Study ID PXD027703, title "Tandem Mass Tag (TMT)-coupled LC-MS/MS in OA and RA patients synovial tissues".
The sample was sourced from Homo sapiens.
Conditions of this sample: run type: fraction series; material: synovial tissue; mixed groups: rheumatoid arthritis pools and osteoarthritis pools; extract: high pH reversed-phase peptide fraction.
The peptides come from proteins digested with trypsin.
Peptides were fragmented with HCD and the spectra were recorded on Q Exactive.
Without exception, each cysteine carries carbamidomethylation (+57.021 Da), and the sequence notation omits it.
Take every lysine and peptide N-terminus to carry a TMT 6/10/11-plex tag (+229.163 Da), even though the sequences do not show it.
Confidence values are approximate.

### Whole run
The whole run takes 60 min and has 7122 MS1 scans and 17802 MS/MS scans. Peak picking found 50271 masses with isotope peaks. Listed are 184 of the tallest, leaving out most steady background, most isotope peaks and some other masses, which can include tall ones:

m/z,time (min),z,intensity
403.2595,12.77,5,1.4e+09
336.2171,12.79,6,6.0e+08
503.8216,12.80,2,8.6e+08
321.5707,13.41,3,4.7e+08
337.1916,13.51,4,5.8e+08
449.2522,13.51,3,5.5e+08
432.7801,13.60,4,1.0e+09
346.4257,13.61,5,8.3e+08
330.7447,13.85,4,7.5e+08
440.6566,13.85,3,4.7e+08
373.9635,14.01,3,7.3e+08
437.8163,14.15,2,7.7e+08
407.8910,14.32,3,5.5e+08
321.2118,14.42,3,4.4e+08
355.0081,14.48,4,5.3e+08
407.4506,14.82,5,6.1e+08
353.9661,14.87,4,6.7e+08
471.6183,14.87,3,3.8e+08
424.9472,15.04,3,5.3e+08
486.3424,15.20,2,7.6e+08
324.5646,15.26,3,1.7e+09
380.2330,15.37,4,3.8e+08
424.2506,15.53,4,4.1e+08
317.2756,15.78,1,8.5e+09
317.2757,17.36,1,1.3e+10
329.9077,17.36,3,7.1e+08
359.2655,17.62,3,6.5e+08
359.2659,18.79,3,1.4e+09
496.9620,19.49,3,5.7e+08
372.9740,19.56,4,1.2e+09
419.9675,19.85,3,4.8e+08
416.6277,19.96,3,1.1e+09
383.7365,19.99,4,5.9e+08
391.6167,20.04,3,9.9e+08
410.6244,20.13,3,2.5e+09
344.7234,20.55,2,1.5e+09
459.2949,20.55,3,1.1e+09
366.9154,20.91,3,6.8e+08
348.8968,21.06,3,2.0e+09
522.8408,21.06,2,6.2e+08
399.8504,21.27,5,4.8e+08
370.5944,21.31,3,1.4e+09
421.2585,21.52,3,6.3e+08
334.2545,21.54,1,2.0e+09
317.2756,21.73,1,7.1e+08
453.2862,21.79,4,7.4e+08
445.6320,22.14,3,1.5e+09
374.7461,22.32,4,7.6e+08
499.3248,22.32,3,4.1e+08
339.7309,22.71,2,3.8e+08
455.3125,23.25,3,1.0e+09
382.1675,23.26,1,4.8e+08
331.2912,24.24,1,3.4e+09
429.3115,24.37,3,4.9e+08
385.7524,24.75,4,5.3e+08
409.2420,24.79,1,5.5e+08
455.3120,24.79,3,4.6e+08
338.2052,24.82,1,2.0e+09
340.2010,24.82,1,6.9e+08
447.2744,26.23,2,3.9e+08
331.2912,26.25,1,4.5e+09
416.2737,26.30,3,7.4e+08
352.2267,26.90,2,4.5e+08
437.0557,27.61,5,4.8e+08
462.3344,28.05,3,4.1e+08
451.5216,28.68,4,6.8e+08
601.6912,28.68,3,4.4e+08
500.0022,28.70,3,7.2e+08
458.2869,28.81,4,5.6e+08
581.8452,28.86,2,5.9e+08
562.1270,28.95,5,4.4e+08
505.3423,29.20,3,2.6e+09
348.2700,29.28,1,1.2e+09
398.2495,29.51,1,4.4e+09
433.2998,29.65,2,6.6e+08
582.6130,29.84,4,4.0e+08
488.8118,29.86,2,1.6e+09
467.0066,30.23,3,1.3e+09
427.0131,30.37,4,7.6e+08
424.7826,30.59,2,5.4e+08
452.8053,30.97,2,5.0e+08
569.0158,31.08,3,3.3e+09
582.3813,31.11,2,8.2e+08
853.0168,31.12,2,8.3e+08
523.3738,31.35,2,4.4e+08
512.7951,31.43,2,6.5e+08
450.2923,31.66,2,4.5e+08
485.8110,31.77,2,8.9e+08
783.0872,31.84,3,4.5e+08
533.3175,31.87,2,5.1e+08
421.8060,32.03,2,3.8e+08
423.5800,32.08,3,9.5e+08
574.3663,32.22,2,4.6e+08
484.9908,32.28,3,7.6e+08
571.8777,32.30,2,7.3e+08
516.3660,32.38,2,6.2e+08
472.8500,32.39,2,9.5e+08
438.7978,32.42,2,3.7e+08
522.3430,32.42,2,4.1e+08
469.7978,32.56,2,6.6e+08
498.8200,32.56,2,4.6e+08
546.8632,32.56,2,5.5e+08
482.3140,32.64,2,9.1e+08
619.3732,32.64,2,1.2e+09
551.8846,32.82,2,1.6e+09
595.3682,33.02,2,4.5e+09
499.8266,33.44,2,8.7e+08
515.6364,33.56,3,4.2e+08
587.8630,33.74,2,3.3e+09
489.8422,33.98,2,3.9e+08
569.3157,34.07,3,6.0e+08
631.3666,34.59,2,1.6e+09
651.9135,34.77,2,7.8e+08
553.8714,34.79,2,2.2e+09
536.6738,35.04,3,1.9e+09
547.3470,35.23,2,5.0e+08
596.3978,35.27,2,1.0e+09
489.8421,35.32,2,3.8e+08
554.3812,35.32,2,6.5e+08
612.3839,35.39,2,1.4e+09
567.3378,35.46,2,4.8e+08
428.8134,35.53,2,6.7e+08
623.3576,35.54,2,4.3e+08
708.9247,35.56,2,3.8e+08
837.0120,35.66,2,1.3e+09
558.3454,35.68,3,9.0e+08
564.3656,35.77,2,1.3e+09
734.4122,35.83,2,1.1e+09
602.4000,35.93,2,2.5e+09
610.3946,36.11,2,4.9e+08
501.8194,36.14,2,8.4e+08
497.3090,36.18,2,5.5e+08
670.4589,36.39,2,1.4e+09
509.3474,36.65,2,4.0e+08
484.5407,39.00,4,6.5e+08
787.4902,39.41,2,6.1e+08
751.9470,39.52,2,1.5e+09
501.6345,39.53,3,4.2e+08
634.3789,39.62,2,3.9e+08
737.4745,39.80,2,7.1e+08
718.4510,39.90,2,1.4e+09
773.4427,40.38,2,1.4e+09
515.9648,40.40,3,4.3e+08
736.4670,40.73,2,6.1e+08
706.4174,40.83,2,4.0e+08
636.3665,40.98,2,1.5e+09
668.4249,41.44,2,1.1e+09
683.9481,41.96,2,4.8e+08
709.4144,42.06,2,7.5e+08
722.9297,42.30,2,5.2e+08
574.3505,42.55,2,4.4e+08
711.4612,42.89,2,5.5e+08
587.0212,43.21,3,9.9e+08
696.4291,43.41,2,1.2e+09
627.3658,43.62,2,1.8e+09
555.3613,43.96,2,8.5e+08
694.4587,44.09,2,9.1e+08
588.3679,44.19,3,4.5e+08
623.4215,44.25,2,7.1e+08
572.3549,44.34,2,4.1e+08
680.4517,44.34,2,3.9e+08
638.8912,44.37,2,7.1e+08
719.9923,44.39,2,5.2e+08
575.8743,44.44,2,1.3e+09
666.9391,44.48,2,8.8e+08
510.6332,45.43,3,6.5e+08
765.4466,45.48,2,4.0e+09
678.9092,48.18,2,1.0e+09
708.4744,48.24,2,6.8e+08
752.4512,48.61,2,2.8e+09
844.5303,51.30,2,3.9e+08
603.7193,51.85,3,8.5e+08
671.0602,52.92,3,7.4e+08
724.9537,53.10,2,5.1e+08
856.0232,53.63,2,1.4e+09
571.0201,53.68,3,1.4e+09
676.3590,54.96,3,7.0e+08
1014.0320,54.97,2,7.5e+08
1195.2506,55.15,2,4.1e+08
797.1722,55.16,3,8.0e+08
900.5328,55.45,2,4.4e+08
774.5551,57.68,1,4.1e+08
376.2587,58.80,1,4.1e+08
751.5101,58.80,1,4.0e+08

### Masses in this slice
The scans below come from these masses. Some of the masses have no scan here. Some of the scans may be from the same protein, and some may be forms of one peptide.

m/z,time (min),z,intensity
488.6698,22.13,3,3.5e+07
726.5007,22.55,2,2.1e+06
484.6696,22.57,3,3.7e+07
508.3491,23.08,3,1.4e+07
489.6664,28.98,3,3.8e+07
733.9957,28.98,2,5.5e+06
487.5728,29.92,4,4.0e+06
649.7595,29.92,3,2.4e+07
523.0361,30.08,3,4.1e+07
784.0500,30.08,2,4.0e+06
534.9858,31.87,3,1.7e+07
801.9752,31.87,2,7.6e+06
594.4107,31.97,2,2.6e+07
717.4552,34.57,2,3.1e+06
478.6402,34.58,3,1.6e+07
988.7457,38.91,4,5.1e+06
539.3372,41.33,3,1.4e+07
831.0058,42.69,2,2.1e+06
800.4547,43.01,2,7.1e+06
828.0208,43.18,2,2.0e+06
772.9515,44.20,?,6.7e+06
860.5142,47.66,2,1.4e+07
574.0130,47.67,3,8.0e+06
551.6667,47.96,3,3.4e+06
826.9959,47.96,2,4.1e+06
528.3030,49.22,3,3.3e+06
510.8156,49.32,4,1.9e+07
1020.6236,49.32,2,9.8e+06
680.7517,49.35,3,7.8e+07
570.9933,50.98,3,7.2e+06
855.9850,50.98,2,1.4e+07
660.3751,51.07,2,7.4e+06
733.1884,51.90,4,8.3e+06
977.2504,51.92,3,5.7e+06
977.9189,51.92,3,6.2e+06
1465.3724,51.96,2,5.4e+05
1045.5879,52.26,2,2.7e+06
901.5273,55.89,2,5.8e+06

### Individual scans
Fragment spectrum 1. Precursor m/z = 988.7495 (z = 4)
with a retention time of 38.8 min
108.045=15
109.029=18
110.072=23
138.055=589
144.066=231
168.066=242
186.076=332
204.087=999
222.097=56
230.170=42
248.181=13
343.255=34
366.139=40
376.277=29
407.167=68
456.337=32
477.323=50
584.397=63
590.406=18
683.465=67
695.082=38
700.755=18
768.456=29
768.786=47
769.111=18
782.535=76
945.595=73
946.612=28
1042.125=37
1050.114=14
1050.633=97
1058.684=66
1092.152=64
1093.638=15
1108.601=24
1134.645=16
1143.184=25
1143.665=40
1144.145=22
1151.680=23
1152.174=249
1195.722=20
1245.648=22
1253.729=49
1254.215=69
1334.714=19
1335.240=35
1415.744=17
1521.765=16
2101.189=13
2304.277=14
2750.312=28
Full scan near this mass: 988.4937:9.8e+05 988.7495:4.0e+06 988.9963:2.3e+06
Candidates, best first:
1) LLQVVYLHSNNITK plus an N-glycan near 1851 Da; its composition is open, taking the precursor as the M+1 isotope peak (0.90)
Protein: Biglycan (BGN, P21810)
Fragment ions: [(110.072, "Imm-H"), (138.055, "oxonium HexNAc fragment"), (144.066, "oxonium HexNAc fragment"), (168.066, "oxonium HexNAc-2H2O"), (186.076, "oxonium HexNAc-H2O"), (204.087, "oxonium HexNAc"), (230.170, "whole tag"), (343.255, "b_1"), (366.139, "oxonium HexHexNAc"), (376.277, "y_1"), (456.337, "b_2"), (477.323, "y_2"), (584.397, "b_3"), (590.406, "y_3"), (683.465, "b_4"), (700.755, "Y0+++"), (768.456, "Y1+++"), (768.786, "Y1+++ 13C"), (782.535, "b_5"), (945.595, "b_6"), (1050.633, "Y0++"), (1058.684, "b_7"), (1152.174, "Y1++")]

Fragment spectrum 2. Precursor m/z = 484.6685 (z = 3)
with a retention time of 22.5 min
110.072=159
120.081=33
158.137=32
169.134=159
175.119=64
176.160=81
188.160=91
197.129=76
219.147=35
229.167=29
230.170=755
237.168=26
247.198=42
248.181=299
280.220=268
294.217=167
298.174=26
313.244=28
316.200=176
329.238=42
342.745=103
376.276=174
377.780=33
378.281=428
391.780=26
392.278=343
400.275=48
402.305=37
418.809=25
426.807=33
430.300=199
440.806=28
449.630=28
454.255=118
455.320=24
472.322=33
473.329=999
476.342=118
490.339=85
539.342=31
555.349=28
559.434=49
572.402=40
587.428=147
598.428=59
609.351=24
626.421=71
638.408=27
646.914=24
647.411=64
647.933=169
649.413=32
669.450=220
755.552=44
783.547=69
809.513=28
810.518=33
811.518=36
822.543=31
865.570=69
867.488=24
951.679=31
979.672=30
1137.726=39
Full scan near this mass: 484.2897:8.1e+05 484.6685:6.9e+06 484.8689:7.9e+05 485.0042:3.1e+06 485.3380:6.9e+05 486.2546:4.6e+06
Candidates, best first:
1) KPVPVPK (0.99)
Protein: Titin (TTN, Q8WZ42)
Fragment ions: [(230.170, "whole tag"), (237.168, "y_2++"), (294.217, "b_1++"), (342.745, "b_2++"), (376.276, "y_1"), (392.278, "b_3++"), (440.806, "b_4++"), (455.320, "y_2-H2O"), (473.329, "y_2"), (490.339, "b_5++"), (559.434, "a_1"), (572.402, "y_3"), (587.428, "b_1"), (669.450, "y_4"), (755.552, "a_3"), (783.547, "b_3"), (865.570, "y_6"), (951.679, "a_5"), (979.672, "b_5")]

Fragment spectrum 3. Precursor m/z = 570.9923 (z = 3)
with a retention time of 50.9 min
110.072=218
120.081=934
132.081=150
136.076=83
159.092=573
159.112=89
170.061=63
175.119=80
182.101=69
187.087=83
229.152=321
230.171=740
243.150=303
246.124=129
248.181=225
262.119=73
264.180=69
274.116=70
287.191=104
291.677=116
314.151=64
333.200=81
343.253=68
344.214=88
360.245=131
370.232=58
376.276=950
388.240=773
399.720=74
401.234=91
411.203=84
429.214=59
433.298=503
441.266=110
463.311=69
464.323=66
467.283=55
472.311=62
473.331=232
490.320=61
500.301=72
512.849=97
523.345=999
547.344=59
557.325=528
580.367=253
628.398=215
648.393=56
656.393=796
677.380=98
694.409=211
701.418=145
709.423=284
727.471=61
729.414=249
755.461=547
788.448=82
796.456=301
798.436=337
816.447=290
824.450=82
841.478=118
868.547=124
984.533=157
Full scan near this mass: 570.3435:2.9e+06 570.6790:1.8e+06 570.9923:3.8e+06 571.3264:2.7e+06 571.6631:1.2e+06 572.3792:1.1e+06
Candidates, best first:
1) GTPPFSVSWFK (0.99)
Protein: Titin (TTN, Q8WZ42)
Fragment ions: [(120.081, "Imm-F"), (159.092, "Imm-W"), (230.171, "whole tag"), (246.124, "int. SW-CO"), (274.116, "int. SW"), (287.191, "b_1"), (360.245, "a_2"), (370.232, "b_2-H2O"), (376.276, "y_1"), (388.240, "b_2"), (429.214, "int. PPFS"), (467.283, "b_3-H2O"), (523.345, "y_2"), (701.418, "a_5"), (709.423, "y_3"), (729.414, "b_5"), (788.448, "a_6"), (796.456, "y_4"), (798.436, "b_6-H2O"), (816.447, "b_6"), (984.533, "b_8-H2O")]
Likely co-fragmented peptide: GNVGVVLFNFGK (3+, m/z 570.34): b_2 401.234, y_2 433.298, b_3 500.301, b_4 557.325, y_3 580.367, b_5 656.393, y_4 694.409, b_6 755.461, y_5 841.478, b_7 868.547

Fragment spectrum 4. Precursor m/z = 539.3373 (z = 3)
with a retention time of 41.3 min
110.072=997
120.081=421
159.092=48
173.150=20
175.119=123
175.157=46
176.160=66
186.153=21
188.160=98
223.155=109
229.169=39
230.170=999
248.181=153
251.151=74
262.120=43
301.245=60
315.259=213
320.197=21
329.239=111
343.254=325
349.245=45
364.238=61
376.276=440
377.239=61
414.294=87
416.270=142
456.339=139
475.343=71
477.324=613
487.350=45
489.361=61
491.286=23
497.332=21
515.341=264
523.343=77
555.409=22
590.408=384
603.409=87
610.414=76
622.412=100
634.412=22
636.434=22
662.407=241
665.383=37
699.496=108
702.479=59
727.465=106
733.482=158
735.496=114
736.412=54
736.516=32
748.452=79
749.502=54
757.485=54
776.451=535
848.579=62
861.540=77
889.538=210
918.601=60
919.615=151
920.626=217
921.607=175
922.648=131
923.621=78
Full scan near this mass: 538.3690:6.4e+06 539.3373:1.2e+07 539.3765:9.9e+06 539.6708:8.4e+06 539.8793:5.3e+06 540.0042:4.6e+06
Candidates, best first:
1) VSVFNLHITK (0.99)
Protein: Titin (TTN, Q8WZ42)
Fragment ions: [(110.072, "Imm-H"), (120.081, "Imm-F"), (223.155, "int. LH-CO"), (230.170, "whole tag"), (251.151, "int. LH"), (262.120, "int. FN"), (301.245, "a_1"), (329.239, "b_1"), (364.238, "y_4++"), (376.276, "y_1"), (416.270, "b_2"), (477.324, "y_2"), (487.350, "a_3"), (497.332, "b_3-H2O"), (515.341, "b_3"), (590.408, "y_3"), (634.412, "a_4"), (662.407, "b_4"), (727.465, "y_4"), (748.452, "a_5"), (776.451, "b_5"), (861.540, "a_6"), (889.538, "b_6")]

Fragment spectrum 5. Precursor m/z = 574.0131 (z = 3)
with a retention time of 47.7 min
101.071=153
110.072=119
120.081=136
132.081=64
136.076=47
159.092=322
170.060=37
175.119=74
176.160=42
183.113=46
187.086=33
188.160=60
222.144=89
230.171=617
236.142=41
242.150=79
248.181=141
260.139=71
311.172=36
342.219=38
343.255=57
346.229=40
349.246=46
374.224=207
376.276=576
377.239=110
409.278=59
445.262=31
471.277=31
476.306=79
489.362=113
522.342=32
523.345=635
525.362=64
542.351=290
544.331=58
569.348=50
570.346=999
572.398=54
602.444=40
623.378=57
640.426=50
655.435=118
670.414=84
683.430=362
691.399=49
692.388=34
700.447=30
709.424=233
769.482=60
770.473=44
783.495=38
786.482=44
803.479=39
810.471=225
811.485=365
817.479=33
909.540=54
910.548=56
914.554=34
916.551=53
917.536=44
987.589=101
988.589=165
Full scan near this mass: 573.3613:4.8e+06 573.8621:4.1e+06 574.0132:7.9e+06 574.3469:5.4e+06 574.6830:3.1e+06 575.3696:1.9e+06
Candidates, best first:
1) GSPVIQVTWFK (0.99)
Protein: Titin (TTN, Q8WZ42)
Fragment ions: [(101.071, "Imm-Q"), (120.081, "Imm-F"), (159.092, "Imm-W"), (230.171, "whole tag"), (242.150, "int. IQ"), (346.229, "a_2"), (374.224, "b_2"), (376.276, "y_1"), (471.277, "b_3"), (523.345, "y_2"), (542.351, "a_4"), (570.346, "b_4"), (655.435, "a_5"), (683.430, "b_5"), (709.424, "y_3"), (783.495, "a_6"), (810.471, "y_4"), (811.485, "b_6"), (909.540, "y_5"), (910.548, "b_7")]

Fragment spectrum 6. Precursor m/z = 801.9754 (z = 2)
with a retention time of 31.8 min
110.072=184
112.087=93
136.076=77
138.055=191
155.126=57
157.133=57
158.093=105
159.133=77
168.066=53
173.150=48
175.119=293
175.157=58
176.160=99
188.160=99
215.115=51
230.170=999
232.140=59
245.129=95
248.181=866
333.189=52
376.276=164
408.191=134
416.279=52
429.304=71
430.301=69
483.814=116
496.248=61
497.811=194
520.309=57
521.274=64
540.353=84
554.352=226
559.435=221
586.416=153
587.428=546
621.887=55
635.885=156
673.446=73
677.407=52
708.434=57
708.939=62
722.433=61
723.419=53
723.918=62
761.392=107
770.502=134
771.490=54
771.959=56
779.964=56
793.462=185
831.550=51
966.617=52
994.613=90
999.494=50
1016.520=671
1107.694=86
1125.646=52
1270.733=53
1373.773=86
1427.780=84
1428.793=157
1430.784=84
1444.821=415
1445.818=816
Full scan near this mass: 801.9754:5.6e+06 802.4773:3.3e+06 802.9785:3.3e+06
Candidates, best first:
1) KPFYLYTGR (0.99)
Protein: Tryptophan--tRNA ligase, cytoplasmic (WARS1, P23381)
Fragment ions: [(112.087, "Imm-R-NH3"), (136.076, "Imm-Y"), (158.093, "y_1-NH3"), (175.119, "y_1"), (215.115, "y_2-NH3"), (230.170, "whole tag"), (232.140, "y_2"), (333.189, "y_3"), (408.191, "int. PFY"), (496.248, "y_4"), (497.811, "b_4++"), (521.274, "int. PFYL"), (554.352, "b_5++"), (559.435, "a_1"), (587.428, "b_1"), (635.885, "b_6++"), (677.407, "b_7-H2O++"), (793.462, "precursor-NH3++"), (831.550, "b_3"), (966.617, "a_4"), (994.613, "b_4"), (999.494, "y_8-NH3"), (1016.520, "y_8"), (1107.694, "b_5")]

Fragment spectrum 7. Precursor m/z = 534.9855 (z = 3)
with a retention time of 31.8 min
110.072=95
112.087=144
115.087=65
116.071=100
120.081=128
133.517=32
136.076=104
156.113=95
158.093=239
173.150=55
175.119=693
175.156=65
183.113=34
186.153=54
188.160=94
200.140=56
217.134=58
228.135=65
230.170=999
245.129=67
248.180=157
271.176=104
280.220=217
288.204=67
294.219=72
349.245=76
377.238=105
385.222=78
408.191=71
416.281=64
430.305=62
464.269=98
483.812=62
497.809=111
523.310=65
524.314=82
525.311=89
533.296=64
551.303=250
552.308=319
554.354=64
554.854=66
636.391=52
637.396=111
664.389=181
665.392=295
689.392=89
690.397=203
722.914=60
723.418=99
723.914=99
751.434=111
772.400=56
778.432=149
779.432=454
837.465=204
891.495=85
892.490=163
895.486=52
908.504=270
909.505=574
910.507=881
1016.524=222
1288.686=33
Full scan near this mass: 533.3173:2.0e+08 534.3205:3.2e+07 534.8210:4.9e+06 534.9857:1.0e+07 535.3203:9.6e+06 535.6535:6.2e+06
Same neutral mass as scan 6, at another charge and at about the same time. Shared peaks include scan 6's b_4++, b_5++, y_1 and y_8.
Candidates, best first:
1) KPFYLYTGR (0.98)
Protein: Tryptophan--tRNA ligase, cytoplasmic (WARS1, P23381)
Fragment ions: [(112.087, "Imm-R-NH3"), (120.081, "Imm-F"), (136.076, "Imm-Y"), (158.093, "y_1-NH3"), (175.119, "y_1"), (230.170, "whole tag"), (294.219, "b_1++"), (416.281, "b_3++"), (497.809, "b_4++"), (554.354, "b_5++"), (554.854, "b_5++ 13C"), (772.400, "y_6"), (1016.524, "y_8")]

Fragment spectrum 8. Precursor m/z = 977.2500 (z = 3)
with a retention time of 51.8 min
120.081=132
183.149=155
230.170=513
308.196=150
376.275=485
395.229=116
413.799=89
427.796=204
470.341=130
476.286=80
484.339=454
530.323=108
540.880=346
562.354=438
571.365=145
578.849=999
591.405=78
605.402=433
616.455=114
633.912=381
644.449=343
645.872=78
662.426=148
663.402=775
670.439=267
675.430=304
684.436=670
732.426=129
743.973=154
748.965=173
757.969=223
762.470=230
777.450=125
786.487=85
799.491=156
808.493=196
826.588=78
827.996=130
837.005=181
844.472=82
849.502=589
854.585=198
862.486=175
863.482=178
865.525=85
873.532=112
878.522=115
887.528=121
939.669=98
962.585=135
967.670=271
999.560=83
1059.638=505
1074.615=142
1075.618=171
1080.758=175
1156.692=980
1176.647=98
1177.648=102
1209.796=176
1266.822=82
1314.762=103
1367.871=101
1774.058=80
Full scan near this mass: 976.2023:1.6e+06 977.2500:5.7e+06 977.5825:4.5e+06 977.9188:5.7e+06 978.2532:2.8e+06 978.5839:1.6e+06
Candidates, best first:
1) GKPLILEGTFTGTPPISVTWK (0.99)
Protein: Titin (TTN, Q8WZ42)
Fragment ions: [(120.081, "Imm-F"), (230.170, "whole tag"), (308.196, "int. PPI"), (376.275, "y_1"), (395.229, "int. PPIS"), (427.796, "b_4++"), (484.339, "b_5++"), (530.323, "y_7++"), (540.880, "b_6++"), (562.354, "y_2"), (578.849, "y_8++"), (605.402, "b_7++"), (616.455, "a_2"), (633.912, "b_8++"), (644.449, "b_2"), (663.402, "y_3"), (675.430, "b_9-H2O++"), (684.436, "b_9++"), (748.965, "b_10-H2O++"), (757.969, "b_10++"), (762.470, "y_4"), (799.491, "b_11-H2O++"), (808.493, "b_11++"), (826.588, "a_4"), (827.996, "b_12-H2O++"), (837.005, "b_12++"), (849.502, "y_5"), (854.585, "b_4"), (878.522, "b_13-H2O++"), (887.528, "b_13++"), (939.669, "a_5"), (962.585, "y_6"), (967.670, "b_5"), (1059.638, "y_7"), (1080.758, "b_6"), (1156.692, "y_8"), (1209.796, "b_7"), (1266.822, "b_8"), (1314.762, "y_10"), (1367.871, "b_9"), (1774.058, "b_13")]

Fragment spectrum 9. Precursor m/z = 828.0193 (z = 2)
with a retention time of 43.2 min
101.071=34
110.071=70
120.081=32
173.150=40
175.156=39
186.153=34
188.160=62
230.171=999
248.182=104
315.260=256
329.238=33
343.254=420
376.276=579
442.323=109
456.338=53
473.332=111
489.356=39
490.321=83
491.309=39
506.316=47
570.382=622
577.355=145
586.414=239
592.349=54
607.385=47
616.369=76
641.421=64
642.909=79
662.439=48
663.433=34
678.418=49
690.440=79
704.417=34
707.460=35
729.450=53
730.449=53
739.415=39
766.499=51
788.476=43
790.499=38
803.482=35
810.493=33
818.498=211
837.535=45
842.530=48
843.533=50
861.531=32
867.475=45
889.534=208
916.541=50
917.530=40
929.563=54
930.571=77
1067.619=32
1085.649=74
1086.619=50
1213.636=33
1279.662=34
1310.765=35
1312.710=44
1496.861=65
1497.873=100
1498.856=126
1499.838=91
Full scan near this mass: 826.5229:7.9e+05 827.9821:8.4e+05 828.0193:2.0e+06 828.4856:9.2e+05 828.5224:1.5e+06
Candidates, best first:
1) LFSLQAPVPPK (0.99)
Protein: Cytosolic endo-beta-N-acetylglucosaminidase (ENGASE, Q8NFI3)
Fragment ions: [(101.071, "Imm-Q"), (120.081, "Imm-F"), (230.171, "whole tag"), (315.260, "a_1"), (343.254, "b_1"), (376.276, "y_1"), (473.332, "y_2"), (490.321, "b_2"), (570.382, "y_3"), (577.355, "b_3"), (690.440, "b_4"), (766.499, "y_5"), (790.499, "a_5"), (818.498, "b_5"), (837.535, "y_6"), (889.534, "b_6"), (1085.649, "b_8")]

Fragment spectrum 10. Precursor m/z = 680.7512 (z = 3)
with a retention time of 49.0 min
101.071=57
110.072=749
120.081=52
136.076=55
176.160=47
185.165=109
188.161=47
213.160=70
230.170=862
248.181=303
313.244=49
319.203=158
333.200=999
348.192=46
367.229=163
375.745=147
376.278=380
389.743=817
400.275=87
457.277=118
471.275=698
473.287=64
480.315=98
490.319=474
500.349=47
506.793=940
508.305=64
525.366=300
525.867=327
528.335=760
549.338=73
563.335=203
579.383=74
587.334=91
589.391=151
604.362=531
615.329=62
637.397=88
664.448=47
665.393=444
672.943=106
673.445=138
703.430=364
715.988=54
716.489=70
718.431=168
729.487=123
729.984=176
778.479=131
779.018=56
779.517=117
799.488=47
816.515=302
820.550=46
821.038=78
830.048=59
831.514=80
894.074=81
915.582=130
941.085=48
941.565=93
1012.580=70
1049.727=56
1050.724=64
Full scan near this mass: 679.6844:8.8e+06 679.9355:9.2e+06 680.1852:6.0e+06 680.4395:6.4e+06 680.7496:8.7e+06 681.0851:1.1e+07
Candidates, best first:
1) GLQHLYALVLVNNK (0.99)
Protein: Biglycan (BGN, P21810)
Fragment ions: [(101.071, "Imm-Q"), (110.072, "Imm-H"), (136.076, "Imm-Y"), (185.165, "int. LV-CO"), (213.160, "int. LV"), (230.170, "whole tag"), (333.200, "b_4++"), (348.192, "int. LYA"), (376.278, "y_1"), (389.743, "b_5++"), (400.275, "b_2"), (471.275, "b_6++"), (490.319, "y_2"), (506.793, "b_7++"), (528.335, "b_3"), (563.335, "b_8++"), (587.334, "y_3-NH3"), (604.362, "y_3"), (637.397, "a_4"), (665.393, "b_4"), (703.430, "y_4"), (778.479, "b_5"), (799.488, "y_5-NH3"), (816.515, "y_5"), (915.582, "y_6"), (1012.580, "b_7")]

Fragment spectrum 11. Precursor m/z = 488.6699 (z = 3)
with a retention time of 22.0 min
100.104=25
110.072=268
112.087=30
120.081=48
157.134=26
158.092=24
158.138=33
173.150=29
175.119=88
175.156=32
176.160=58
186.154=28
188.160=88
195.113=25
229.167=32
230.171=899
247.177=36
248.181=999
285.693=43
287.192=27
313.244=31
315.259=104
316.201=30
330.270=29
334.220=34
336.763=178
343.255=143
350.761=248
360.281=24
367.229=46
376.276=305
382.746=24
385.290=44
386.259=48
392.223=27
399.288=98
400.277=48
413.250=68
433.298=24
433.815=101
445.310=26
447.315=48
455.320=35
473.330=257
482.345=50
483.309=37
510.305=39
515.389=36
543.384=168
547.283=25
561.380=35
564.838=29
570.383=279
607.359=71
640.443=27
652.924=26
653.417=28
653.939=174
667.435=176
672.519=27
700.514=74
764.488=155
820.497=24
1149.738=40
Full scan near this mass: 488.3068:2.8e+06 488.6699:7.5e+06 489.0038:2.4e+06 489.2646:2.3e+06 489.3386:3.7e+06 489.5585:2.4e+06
Candidates, best first:
1) LKPPPPK (0.99)
Protein: Titin (TTN, Q8WZ42)
Fragment ions: [(230.171, "whole tag"), (285.693, "y_3++"), (315.259, "a_1"), (334.220, "y_4++"), (343.255, "b_1"), (350.761, "b_2++"), (376.276, "y_1"), (382.746, "y_5++"), (399.288, "b_3++"), (455.320, "y_2-H2O"), (473.330, "y_2"), (561.380, "y_6++"), (570.383, "y_3"), (667.435, "y_4"), (672.519, "a_2"), (700.514, "b_2"), (764.488, "y_5")]

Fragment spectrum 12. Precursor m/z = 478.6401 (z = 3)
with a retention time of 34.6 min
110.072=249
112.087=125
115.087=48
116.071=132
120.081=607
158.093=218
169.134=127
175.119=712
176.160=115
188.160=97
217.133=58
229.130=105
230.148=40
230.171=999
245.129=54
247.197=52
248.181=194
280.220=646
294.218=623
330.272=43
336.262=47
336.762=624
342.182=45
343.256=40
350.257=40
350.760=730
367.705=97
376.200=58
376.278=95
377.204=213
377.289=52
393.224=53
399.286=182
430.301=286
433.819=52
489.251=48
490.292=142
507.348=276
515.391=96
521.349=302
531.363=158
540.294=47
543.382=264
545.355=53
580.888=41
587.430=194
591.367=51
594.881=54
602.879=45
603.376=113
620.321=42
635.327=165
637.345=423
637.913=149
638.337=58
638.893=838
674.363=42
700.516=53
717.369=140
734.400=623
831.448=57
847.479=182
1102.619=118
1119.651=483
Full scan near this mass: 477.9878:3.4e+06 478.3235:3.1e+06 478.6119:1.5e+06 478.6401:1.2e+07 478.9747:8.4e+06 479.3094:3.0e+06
Candidates, best first:
1) KLPPFFAR (0.99)
Protein: Titin (TTN, Q8WZ42)
Fragment ions: [(112.087, "Imm-R-NH3"), (120.081, "Imm-F"), (158.093, "y_1-NH3"), (175.119, "y_1"), (217.133, "int. PF-CO"), (229.130, "y_2-NH3"), (230.171, "whole tag"), (245.129, "int. PF"), (294.218, "b_1++"), (342.182, "int. PPF"), (350.760, "b_2++"), (367.705, "y_6++"), (376.200, "y_3-NH3"), (393.224, "y_3"), (399.286, "b_3++"), (489.251, "int. PPFF"), (521.349, "b_5++"), (540.294, "y_4"), (587.430, "b_1"), (594.881, "b_6++"), (620.321, "y_5-NH3"), (637.345, "y_5"), (700.516, "b_2"), (717.369, "y_6-NH3"), (734.400, "y_6"), (847.479, "y_7")]

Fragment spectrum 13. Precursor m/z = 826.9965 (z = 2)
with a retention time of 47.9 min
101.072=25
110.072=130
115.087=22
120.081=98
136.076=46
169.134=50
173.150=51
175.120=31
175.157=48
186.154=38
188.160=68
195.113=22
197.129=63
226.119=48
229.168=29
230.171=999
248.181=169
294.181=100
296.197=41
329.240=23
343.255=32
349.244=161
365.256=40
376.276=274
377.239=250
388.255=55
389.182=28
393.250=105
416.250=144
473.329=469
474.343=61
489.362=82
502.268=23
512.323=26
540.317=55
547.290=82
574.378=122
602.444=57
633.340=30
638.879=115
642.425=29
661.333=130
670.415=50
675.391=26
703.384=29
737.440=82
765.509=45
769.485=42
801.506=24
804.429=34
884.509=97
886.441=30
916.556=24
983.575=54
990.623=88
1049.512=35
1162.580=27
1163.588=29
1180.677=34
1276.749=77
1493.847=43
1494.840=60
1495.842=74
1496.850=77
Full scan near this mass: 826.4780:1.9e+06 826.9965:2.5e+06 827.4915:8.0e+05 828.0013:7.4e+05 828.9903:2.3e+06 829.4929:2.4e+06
Candidates, best first:
1) FPPVVFYTPK (0.99)
Protein: Pre-mRNA-processing-splicing factor 8 (PRPF8, Q6P2Q9)
Fragment ions: [(120.081, "Imm-F"), (136.076, "Imm-Y"), (230.171, "whole tag"), (294.181, "int. PPV"), (296.197, "int. PVV"), (349.244, "a_1"), (376.276, "y_1"), (377.239, "b_1"), (393.250, "int. PPVV"), (473.329, "y_2"), (540.317, "int. PPVVF"), (574.378, "y_3"), (638.879, "y_9++"), (670.415, "b_4"), (703.384, "int. PPVVFY"), (737.440, "y_4"), (769.485, "b_5"), (884.509, "y_5"), (916.556, "b_6"), (983.575, "y_6"), (1276.749, "y_9")]

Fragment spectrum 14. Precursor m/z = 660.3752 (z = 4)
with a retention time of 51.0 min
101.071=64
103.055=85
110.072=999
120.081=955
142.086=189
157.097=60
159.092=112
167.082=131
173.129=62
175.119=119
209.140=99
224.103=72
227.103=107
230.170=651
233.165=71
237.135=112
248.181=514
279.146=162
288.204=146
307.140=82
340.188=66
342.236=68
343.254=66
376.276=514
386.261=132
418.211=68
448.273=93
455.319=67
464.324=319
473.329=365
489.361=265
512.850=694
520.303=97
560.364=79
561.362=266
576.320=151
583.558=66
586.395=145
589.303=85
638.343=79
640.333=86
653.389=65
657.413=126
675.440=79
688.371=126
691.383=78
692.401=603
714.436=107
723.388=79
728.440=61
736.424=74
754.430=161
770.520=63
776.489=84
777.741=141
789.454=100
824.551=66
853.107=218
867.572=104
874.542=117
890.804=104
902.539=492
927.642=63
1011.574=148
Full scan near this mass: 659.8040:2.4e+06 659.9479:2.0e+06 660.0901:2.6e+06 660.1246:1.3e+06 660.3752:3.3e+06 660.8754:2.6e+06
Candidates, best first:
1) SSATFQSTVAGSPPISITWLK isolated at M+2 (0.90)
Protein: Titin (TTN, Q8WZ42)
Fragment ions: [(101.071, "Imm-Q"), (120.081, "Imm-F"), (159.092, "Imm-W"), (230.170, "whole tag"), (376.276, "y_1"), (489.361, "y_2"), (576.320, "b_4"), (675.440, "y_3"), (723.388, "b_5"), (776.489, "y_4")]

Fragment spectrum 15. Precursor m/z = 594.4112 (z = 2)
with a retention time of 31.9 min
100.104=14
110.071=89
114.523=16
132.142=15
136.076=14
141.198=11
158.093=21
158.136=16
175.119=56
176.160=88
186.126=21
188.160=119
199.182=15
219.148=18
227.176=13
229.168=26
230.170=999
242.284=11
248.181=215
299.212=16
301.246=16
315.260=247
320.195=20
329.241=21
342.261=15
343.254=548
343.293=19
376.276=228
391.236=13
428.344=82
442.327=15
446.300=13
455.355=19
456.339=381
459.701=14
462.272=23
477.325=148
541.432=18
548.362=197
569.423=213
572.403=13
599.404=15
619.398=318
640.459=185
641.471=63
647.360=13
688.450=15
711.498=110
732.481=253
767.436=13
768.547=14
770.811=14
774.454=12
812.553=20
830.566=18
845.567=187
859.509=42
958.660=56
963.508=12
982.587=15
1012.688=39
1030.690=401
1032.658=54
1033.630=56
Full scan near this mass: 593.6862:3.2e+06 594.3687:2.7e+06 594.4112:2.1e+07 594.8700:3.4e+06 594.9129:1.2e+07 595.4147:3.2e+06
Candidates, best first:
1) LIIAATK (0.99)
Protein: Titin (TTN, Q8WZ42)
Fragment ions: [(199.182, "int. II-CO"), (227.176, "int. II"), (230.170, "whole tag"), (315.260, "a_1"), (343.254, "b_1"), (376.276, "y_1"), (428.344, "a_2"), (456.339, "b_2"), (477.325, "y_2"), (541.432, "a_3"), (548.362, "y_3"), (569.423, "b_3"), (619.398, "y_4"), (640.459, "b_4"), (711.498, "b_5"), (732.481, "y_5"), (812.553, "b_6"), (845.567, "y_6")]

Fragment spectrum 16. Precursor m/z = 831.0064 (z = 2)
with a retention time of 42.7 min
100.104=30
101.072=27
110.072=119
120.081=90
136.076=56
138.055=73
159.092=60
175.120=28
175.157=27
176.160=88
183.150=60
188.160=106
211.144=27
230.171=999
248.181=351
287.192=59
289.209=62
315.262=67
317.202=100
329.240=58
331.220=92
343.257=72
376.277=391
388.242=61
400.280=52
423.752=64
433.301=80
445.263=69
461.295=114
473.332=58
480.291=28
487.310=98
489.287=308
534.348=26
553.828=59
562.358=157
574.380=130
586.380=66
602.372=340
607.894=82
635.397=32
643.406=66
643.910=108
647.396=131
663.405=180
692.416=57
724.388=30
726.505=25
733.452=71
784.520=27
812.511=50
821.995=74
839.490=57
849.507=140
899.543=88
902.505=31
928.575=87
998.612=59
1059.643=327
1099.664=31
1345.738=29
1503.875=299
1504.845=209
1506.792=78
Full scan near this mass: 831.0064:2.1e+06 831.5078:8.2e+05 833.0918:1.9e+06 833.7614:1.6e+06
Candidates, best first:
1) TGTLPISVTWK (0.99)
Protein: Titin (TTN, Q8WZ42)
Fragment ions: [(159.092, "Imm-W"), (230.171, "whole tag"), (331.220, "b_1"), (376.277, "y_1"), (388.242, "b_2"), (461.295, "a_3"), (489.287, "b_3"), (562.358, "y_2"), (574.380, "a_4"), (602.372, "b_4"), (663.405, "y_3"), (784.520, "a_6"), (812.511, "b_6"), (821.995, "precursor-H2O++"), (849.507, "y_5"), (899.543, "b_7"), (998.612, "b_8"), (1059.643, "y_7"), (1099.664, "b_9")]

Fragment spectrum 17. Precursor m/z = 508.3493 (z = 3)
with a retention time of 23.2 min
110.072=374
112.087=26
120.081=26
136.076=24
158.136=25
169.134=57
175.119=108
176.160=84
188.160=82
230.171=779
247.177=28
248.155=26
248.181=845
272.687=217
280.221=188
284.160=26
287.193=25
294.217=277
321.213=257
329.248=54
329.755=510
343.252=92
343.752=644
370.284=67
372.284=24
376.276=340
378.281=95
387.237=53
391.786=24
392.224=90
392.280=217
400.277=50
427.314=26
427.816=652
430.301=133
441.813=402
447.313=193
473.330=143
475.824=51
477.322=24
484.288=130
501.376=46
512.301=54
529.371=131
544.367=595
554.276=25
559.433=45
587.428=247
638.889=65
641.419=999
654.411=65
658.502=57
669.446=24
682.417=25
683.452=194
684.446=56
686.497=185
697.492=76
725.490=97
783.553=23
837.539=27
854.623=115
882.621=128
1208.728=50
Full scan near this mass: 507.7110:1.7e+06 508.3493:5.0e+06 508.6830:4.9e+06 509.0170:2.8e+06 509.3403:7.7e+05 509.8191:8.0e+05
Candidates, best first:
1) KVPVPPAK (0.95)
Protein: Titin (TTN, Q8WZ42)
Fragment ions: [(230.171, "whole tag"), (272.687, "y_3++"), (294.217, "b_1++"), (321.213, "y_4++"), (343.752, "b_2++"), (376.276, "y_1"), (392.280, "b_3++"), (441.813, "b_4++"), (447.313, "y_2"), (544.367, "y_3"), (559.433, "a_1"), (587.428, "b_1"), (641.419, "y_4"), (658.502, "a_2"), (686.497, "b_2"), (783.553, "b_3"), (837.539, "y_6"), (854.623, "a_4"), (882.621, "b_4")]

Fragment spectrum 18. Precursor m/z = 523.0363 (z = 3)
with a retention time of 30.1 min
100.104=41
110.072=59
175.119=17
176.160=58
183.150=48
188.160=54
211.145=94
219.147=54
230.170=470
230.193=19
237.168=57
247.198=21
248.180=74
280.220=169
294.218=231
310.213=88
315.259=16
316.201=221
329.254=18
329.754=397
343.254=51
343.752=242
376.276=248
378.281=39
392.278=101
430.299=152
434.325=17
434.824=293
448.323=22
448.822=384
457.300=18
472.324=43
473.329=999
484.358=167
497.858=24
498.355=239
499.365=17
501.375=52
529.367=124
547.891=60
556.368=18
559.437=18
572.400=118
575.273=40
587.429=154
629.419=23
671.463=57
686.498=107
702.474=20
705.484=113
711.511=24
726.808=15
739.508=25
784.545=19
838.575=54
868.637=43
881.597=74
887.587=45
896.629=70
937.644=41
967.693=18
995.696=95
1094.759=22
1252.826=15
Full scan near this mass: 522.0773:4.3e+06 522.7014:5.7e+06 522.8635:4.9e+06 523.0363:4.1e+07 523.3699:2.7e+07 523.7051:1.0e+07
Candidates, best first:
1) KVPLVVPK (0.99)
Protein: Titin (TTN, Q8WZ42)
Fragment ions: [(183.150, "int. PL-CO"), (211.145, "int. PL"), (230.170, "whole tag"), (237.168, "y_2++"), (294.218, "b_1++"), (310.213, "int. VPL"), (343.752, "b_2++"), (376.276, "y_1"), (392.278, "b_3++"), (448.822, "b_4++"), (473.329, "y_2"), (498.355, "b_5++"), (547.891, "b_6++"), (559.437, "a_1"), (572.400, "y_3"), (587.429, "b_1"), (671.463, "y_4"), (686.498, "b_2"), (784.545, "y_5"), (868.637, "a_4"), (881.597, "y_6"), (896.629, "b_4"), (995.696, "b_5"), (1094.759, "b_6")]

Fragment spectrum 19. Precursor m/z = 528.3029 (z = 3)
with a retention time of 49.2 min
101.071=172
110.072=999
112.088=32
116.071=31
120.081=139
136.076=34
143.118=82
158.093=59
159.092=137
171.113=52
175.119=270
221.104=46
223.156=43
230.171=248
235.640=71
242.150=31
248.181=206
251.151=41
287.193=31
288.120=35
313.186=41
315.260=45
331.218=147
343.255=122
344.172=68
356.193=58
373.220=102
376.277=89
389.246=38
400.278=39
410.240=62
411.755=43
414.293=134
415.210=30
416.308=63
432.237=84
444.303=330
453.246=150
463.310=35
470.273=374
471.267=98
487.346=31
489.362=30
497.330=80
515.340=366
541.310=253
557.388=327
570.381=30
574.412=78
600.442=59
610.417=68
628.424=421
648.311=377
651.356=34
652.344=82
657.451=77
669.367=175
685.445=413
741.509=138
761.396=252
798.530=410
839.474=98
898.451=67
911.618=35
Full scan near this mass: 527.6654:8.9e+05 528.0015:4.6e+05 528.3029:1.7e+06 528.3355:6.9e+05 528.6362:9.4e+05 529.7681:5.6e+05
Candidates, best first:
1) TILQHLSEAWR (0.99)
Protein: Pre-mRNA-processing-splicing factor 8 (PRPF8, Q6P2Q9)
Fragment ions: [(101.071, "Imm-Q"), (110.072, "Imm-H"), (112.088, "Imm-R-NH3"), (158.093, "y_1-NH3"), (159.092, "Imm-W"), (175.119, "y_1"), (223.156, "int. HL-CO"), (230.171, "whole tag"), (242.150, "int. LQ"), (251.151, "int. HL"), (288.120, "int. SEA"), (331.218, "b_1"), (344.172, "y_2-NH3"), (411.755, "b_5++"), (415.210, "y_3-NH3"), (416.308, "a_2"), (432.237, "y_3"), (444.303, "b_2"), (557.388, "b_3"), (648.311, "y_5"), (657.451, "a_4"), (685.445, "b_4"), (761.396, "y_6"), (898.451, "y_7")]
Likely co-fragmented peptide: LATLLGLQAPPTR (3+, m/z 527.33): y_3 373.220, b_2 414.293, y_4 470.273, b_3 515.340, y_5 541.310, b_4 628.424, y_6 669.367, b_5 741.509, b_6 798.530, y_8 839.474, b_7 911.618

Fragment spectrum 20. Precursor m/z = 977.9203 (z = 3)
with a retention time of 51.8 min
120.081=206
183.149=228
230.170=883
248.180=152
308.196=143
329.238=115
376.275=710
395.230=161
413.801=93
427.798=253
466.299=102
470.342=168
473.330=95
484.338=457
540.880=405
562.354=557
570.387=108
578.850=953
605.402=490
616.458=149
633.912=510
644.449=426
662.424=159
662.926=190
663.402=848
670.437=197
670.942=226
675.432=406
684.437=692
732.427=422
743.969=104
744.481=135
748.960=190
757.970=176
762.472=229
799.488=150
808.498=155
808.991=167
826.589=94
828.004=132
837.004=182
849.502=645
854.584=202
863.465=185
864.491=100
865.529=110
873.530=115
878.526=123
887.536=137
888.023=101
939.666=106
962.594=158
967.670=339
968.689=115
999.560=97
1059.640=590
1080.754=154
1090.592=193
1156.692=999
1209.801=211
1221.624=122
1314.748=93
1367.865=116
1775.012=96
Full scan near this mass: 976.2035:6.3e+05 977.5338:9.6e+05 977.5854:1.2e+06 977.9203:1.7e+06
Candidates, best first:
1) GKPLILEGTFTGTPPISVTWK isolated at M+2 (0.99)
Protein: Titin (TTN, Q8WZ42)
Fragment ions: [(120.081, "Imm-F"), (230.170, "whole tag"), (308.196, "int. PPI"), (376.275, "y_1"), (395.230, "int. PPIS"), (427.798, "b_4++"), (484.338, "b_5++"), (540.880, "b_6++"), (562.354, "y_2"), (578.850, "y_8++"), (605.402, "b_7++"), (616.458, "a_2"), (633.912, "b_8++"), (644.449, "b_2"), (663.402, "y_3"), (675.432, "b_9-H2O++"), (684.437, "b_9++"), (748.960, "b_10-H2O++"), (757.970, "b_10++"), (762.472, "y_4"), (799.488, "b_11-H2O++"), (808.498, "b_11++"), (826.589, "a_4"), (828.004, "b_12-H2O++"), (837.004, "b_12++"), (849.502, "y_5"), (854.584, "b_4"), (878.526, "b_13-H2O++"), (887.536, "b_13++"), (962.594, "y_6"), (967.670, "b_5"), (1059.640, "y_7"), (1080.754, "b_6"), (1156.692, "y_8"), (1209.801, "b_7"), (1367.865, "b_9")]

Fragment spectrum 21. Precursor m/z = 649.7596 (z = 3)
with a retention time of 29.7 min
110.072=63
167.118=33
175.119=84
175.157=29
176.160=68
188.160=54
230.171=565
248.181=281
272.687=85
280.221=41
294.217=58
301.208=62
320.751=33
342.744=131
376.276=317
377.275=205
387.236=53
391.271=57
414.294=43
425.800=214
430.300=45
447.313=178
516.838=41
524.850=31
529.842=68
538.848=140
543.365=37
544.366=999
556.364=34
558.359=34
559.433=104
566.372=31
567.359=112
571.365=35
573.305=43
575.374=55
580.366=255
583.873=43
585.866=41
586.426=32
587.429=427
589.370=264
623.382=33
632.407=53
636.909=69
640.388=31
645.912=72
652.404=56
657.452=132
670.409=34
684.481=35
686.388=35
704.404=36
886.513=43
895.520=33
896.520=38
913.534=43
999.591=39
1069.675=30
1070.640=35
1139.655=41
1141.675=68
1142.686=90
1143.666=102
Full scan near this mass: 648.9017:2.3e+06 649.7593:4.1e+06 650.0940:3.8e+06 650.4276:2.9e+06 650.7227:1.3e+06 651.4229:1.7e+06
Candidates, best first:
1) KPPPPTTLIPAK (0.99)
Protein: Titin (TTN, Q8WZ42)
Fragment ions: [(230.171, "whole tag"), (272.687, "y_3++"), (294.217, "b_1++"), (342.744, "b_2++"), (376.276, "y_1"), (391.271, "b_3++"), (447.313, "y_2"), (529.842, "b_6-H2O++"), (538.848, "b_6++"), (544.366, "y_3"), (559.433, "a_1"), (580.366, "b_7-H2O++"), (583.873, "y_9++"), (587.429, "b_1"), (589.370, "b_7++"), (623.382, "int. PPTTLI"), (636.909, "b_8-H2O++"), (645.912, "b_8++"), (657.452, "y_4"), (684.481, "b_2"), (1069.675, "y_8")]

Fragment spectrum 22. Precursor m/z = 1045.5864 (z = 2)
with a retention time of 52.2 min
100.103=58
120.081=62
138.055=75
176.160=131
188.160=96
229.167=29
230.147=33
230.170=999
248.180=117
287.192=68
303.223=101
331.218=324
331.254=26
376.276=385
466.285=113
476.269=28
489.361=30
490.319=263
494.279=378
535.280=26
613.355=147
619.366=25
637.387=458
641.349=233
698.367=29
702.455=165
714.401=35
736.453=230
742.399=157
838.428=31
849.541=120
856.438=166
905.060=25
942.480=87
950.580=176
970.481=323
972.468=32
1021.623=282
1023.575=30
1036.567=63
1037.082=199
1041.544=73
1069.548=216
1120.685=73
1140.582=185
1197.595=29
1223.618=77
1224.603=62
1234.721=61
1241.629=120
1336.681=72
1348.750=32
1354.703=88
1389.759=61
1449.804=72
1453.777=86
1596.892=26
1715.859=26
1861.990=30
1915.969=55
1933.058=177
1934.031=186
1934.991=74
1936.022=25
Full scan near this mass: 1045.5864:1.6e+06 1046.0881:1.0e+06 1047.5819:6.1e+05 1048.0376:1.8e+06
Candidates, best first:
1) TYFTNNVATLVFNK (0.99)
Protein: Titin (TTN, Q8WZ42)
Fragment ions: [(120.081, "Imm-F"), (230.170, "whole tag"), (303.223, "a_1"), (331.218, "b_1"), (376.276, "y_1"), (466.285, "a_2"), (476.269, "b_2-H2O"), (490.319, "y_2"), (494.279, "b_2"), (613.355, "a_3"), (637.387, "y_3"), (641.349, "b_3"), (714.401, "a_4"), (736.453, "y_4"), (742.399, "b_4"), (838.428, "b_5-H2O"), (849.541, "y_5"), (856.438, "b_5"), (942.480, "a_6"), (950.580, "y_6"), (970.481, "b_6"), (1021.623, "y_7"), (1036.567, "precursor-H2O++"), (1037.082, "precursor-NH3++"), (1069.548, "b_7"), (1120.685, "y_8"), (1140.582, "b_8"), (1223.618, "b_9-H2O"), (1224.603, "b_9-NH3"), (1234.721, "y_9"), (1241.629, "b_9"), (1354.703, "b_10"), (1449.804, "y_11"), (1453.777, "b_11"), (1596.892, "y_12")]

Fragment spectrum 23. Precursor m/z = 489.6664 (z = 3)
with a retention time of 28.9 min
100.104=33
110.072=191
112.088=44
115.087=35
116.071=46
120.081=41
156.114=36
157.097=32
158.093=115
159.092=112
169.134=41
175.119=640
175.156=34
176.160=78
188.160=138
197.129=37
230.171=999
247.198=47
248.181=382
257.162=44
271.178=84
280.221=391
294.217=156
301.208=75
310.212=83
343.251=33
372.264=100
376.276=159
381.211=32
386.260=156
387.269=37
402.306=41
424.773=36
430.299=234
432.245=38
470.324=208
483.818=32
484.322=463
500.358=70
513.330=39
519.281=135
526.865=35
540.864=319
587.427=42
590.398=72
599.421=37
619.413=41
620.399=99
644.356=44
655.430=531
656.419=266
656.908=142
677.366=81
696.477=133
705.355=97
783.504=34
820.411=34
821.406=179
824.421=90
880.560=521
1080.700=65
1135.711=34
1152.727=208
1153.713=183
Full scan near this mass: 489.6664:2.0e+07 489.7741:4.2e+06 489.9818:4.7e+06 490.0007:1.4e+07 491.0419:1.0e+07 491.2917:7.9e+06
Candidates, best first:
1) KPSPVLVLR (0.99)
Protein: Titin (TTN, Q8WZ42)
Fragment ions: [(112.088, "Imm-R-NH3"), (158.093, "y_1-NH3"), (175.119, "y_1"), (230.171, "whole tag"), (271.178, "y_2-NH3"), (294.217, "b_1++"), (310.212, "int. PVL"), (381.211, "int. PSPV"), (386.260, "b_3++"), (387.269, "y_3"), (484.322, "b_5++"), (500.358, "y_4"), (540.864, "b_6++"), (587.427, "b_1"), (590.398, "b_7++"), (599.421, "y_5"), (696.477, "y_6"), (783.504, "y_7"), (880.560, "y_8")]

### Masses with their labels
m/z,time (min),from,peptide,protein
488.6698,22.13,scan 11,LKPPPPK,TTN
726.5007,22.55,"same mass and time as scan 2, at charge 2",KPVPVPK,TTN
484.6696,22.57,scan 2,KPVPVPK,TTN
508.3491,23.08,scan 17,KVPVPPAK,TTN
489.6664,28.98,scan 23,KPSPVLVLR,TTN
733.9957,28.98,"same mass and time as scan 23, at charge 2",KPSPVLVLR,TTN
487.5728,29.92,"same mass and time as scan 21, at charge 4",KPPPPTTLIPAK,TTN
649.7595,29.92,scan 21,KPPPPTTLIPAK,TTN
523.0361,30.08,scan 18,KVPLVVPK,TTN
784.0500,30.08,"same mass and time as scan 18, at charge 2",KVPLVVPK,TTN
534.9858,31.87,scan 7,KPFYLYTGR,WARS1
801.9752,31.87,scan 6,KPFYLYTGR,WARS1
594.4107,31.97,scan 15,LIIAATK,TTN
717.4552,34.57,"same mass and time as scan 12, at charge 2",KLPPFFAR,TTN
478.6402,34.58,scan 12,KLPPFFAR,TTN
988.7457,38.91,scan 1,"LLQVVYLHSNNITK, glycosylated (about 1851 Da of glycan, composition uncertain), taking the precursor as the M+1 isotope peak",BGN
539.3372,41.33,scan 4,VSVFNLHITK,TTN
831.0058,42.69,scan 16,TGTLPISVTWK,TTN
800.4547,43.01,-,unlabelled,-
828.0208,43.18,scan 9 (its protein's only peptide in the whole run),LFSLQAPVPPK,ENGASE (rests on one peptide)
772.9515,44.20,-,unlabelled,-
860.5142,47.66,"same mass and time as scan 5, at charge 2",GSPVIQVTWFK,TTN
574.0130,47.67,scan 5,GSPVIQVTWFK,TTN
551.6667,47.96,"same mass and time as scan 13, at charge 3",FPPVVFYTPK,PRPF8
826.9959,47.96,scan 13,FPPVVFYTPK,PRPF8
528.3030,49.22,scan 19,TILQHLSEAWR,PRPF8
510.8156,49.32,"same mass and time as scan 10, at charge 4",GLQHLYALVLVNNK,BGN
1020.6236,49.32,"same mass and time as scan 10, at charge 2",GLQHLYALVLVNNK,BGN
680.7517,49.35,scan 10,GLQHLYALVLVNNK,BGN
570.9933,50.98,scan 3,GTPPFSVSWFK,TTN
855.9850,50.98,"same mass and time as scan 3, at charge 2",GTPPFSVSWFK,TTN
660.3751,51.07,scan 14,SSATFQSTVAGSPPISITWLK isolated at M+2,TTN
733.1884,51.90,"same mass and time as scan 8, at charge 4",GKPLILEGTFTGTPPISVTWK,TTN
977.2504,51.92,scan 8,GKPLILEGTFTGTPPISVTWK,TTN
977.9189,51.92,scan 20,GKPLILEGTFTGTPPISVTWK isolated at M+2,TTN
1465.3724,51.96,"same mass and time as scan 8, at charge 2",GKPLILEGTFTGTPPISVTWK,TTN
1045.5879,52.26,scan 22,TYFTNNVATLVFNK,TTN
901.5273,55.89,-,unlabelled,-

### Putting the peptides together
- Scans 1 and 10: 2 peptides of Biglycan (BGN, P21810). These scans cover residues 112-125 and 301-314 of its 368 residues.
- Scans 2, 3, 4, 5, 8, 11, 12, 14, 15, 16, 17, 18, 20, 21, 22 and 23: 15 peptides of Titin (TTN, Q8WZ42). These scans cover residues 2676-2682, 4690-4700, 5793-5801, 5934-5943, 5990-6010, 6937-6947, 7054-7067, 8040-8047, 8727-8737, 8809-8829, 9939-9950, 10256-10262, 10759-10765, 11436-11443 and 11660-11667 of its 34350 residues.
- Scans 13 and 19: 2 peptides of Pre-mRNA-processing-splicing factor 8 (PRPF8, Q6P2Q9). These scans cover residues 708-718 and 1311-1320 of its 2335 residues.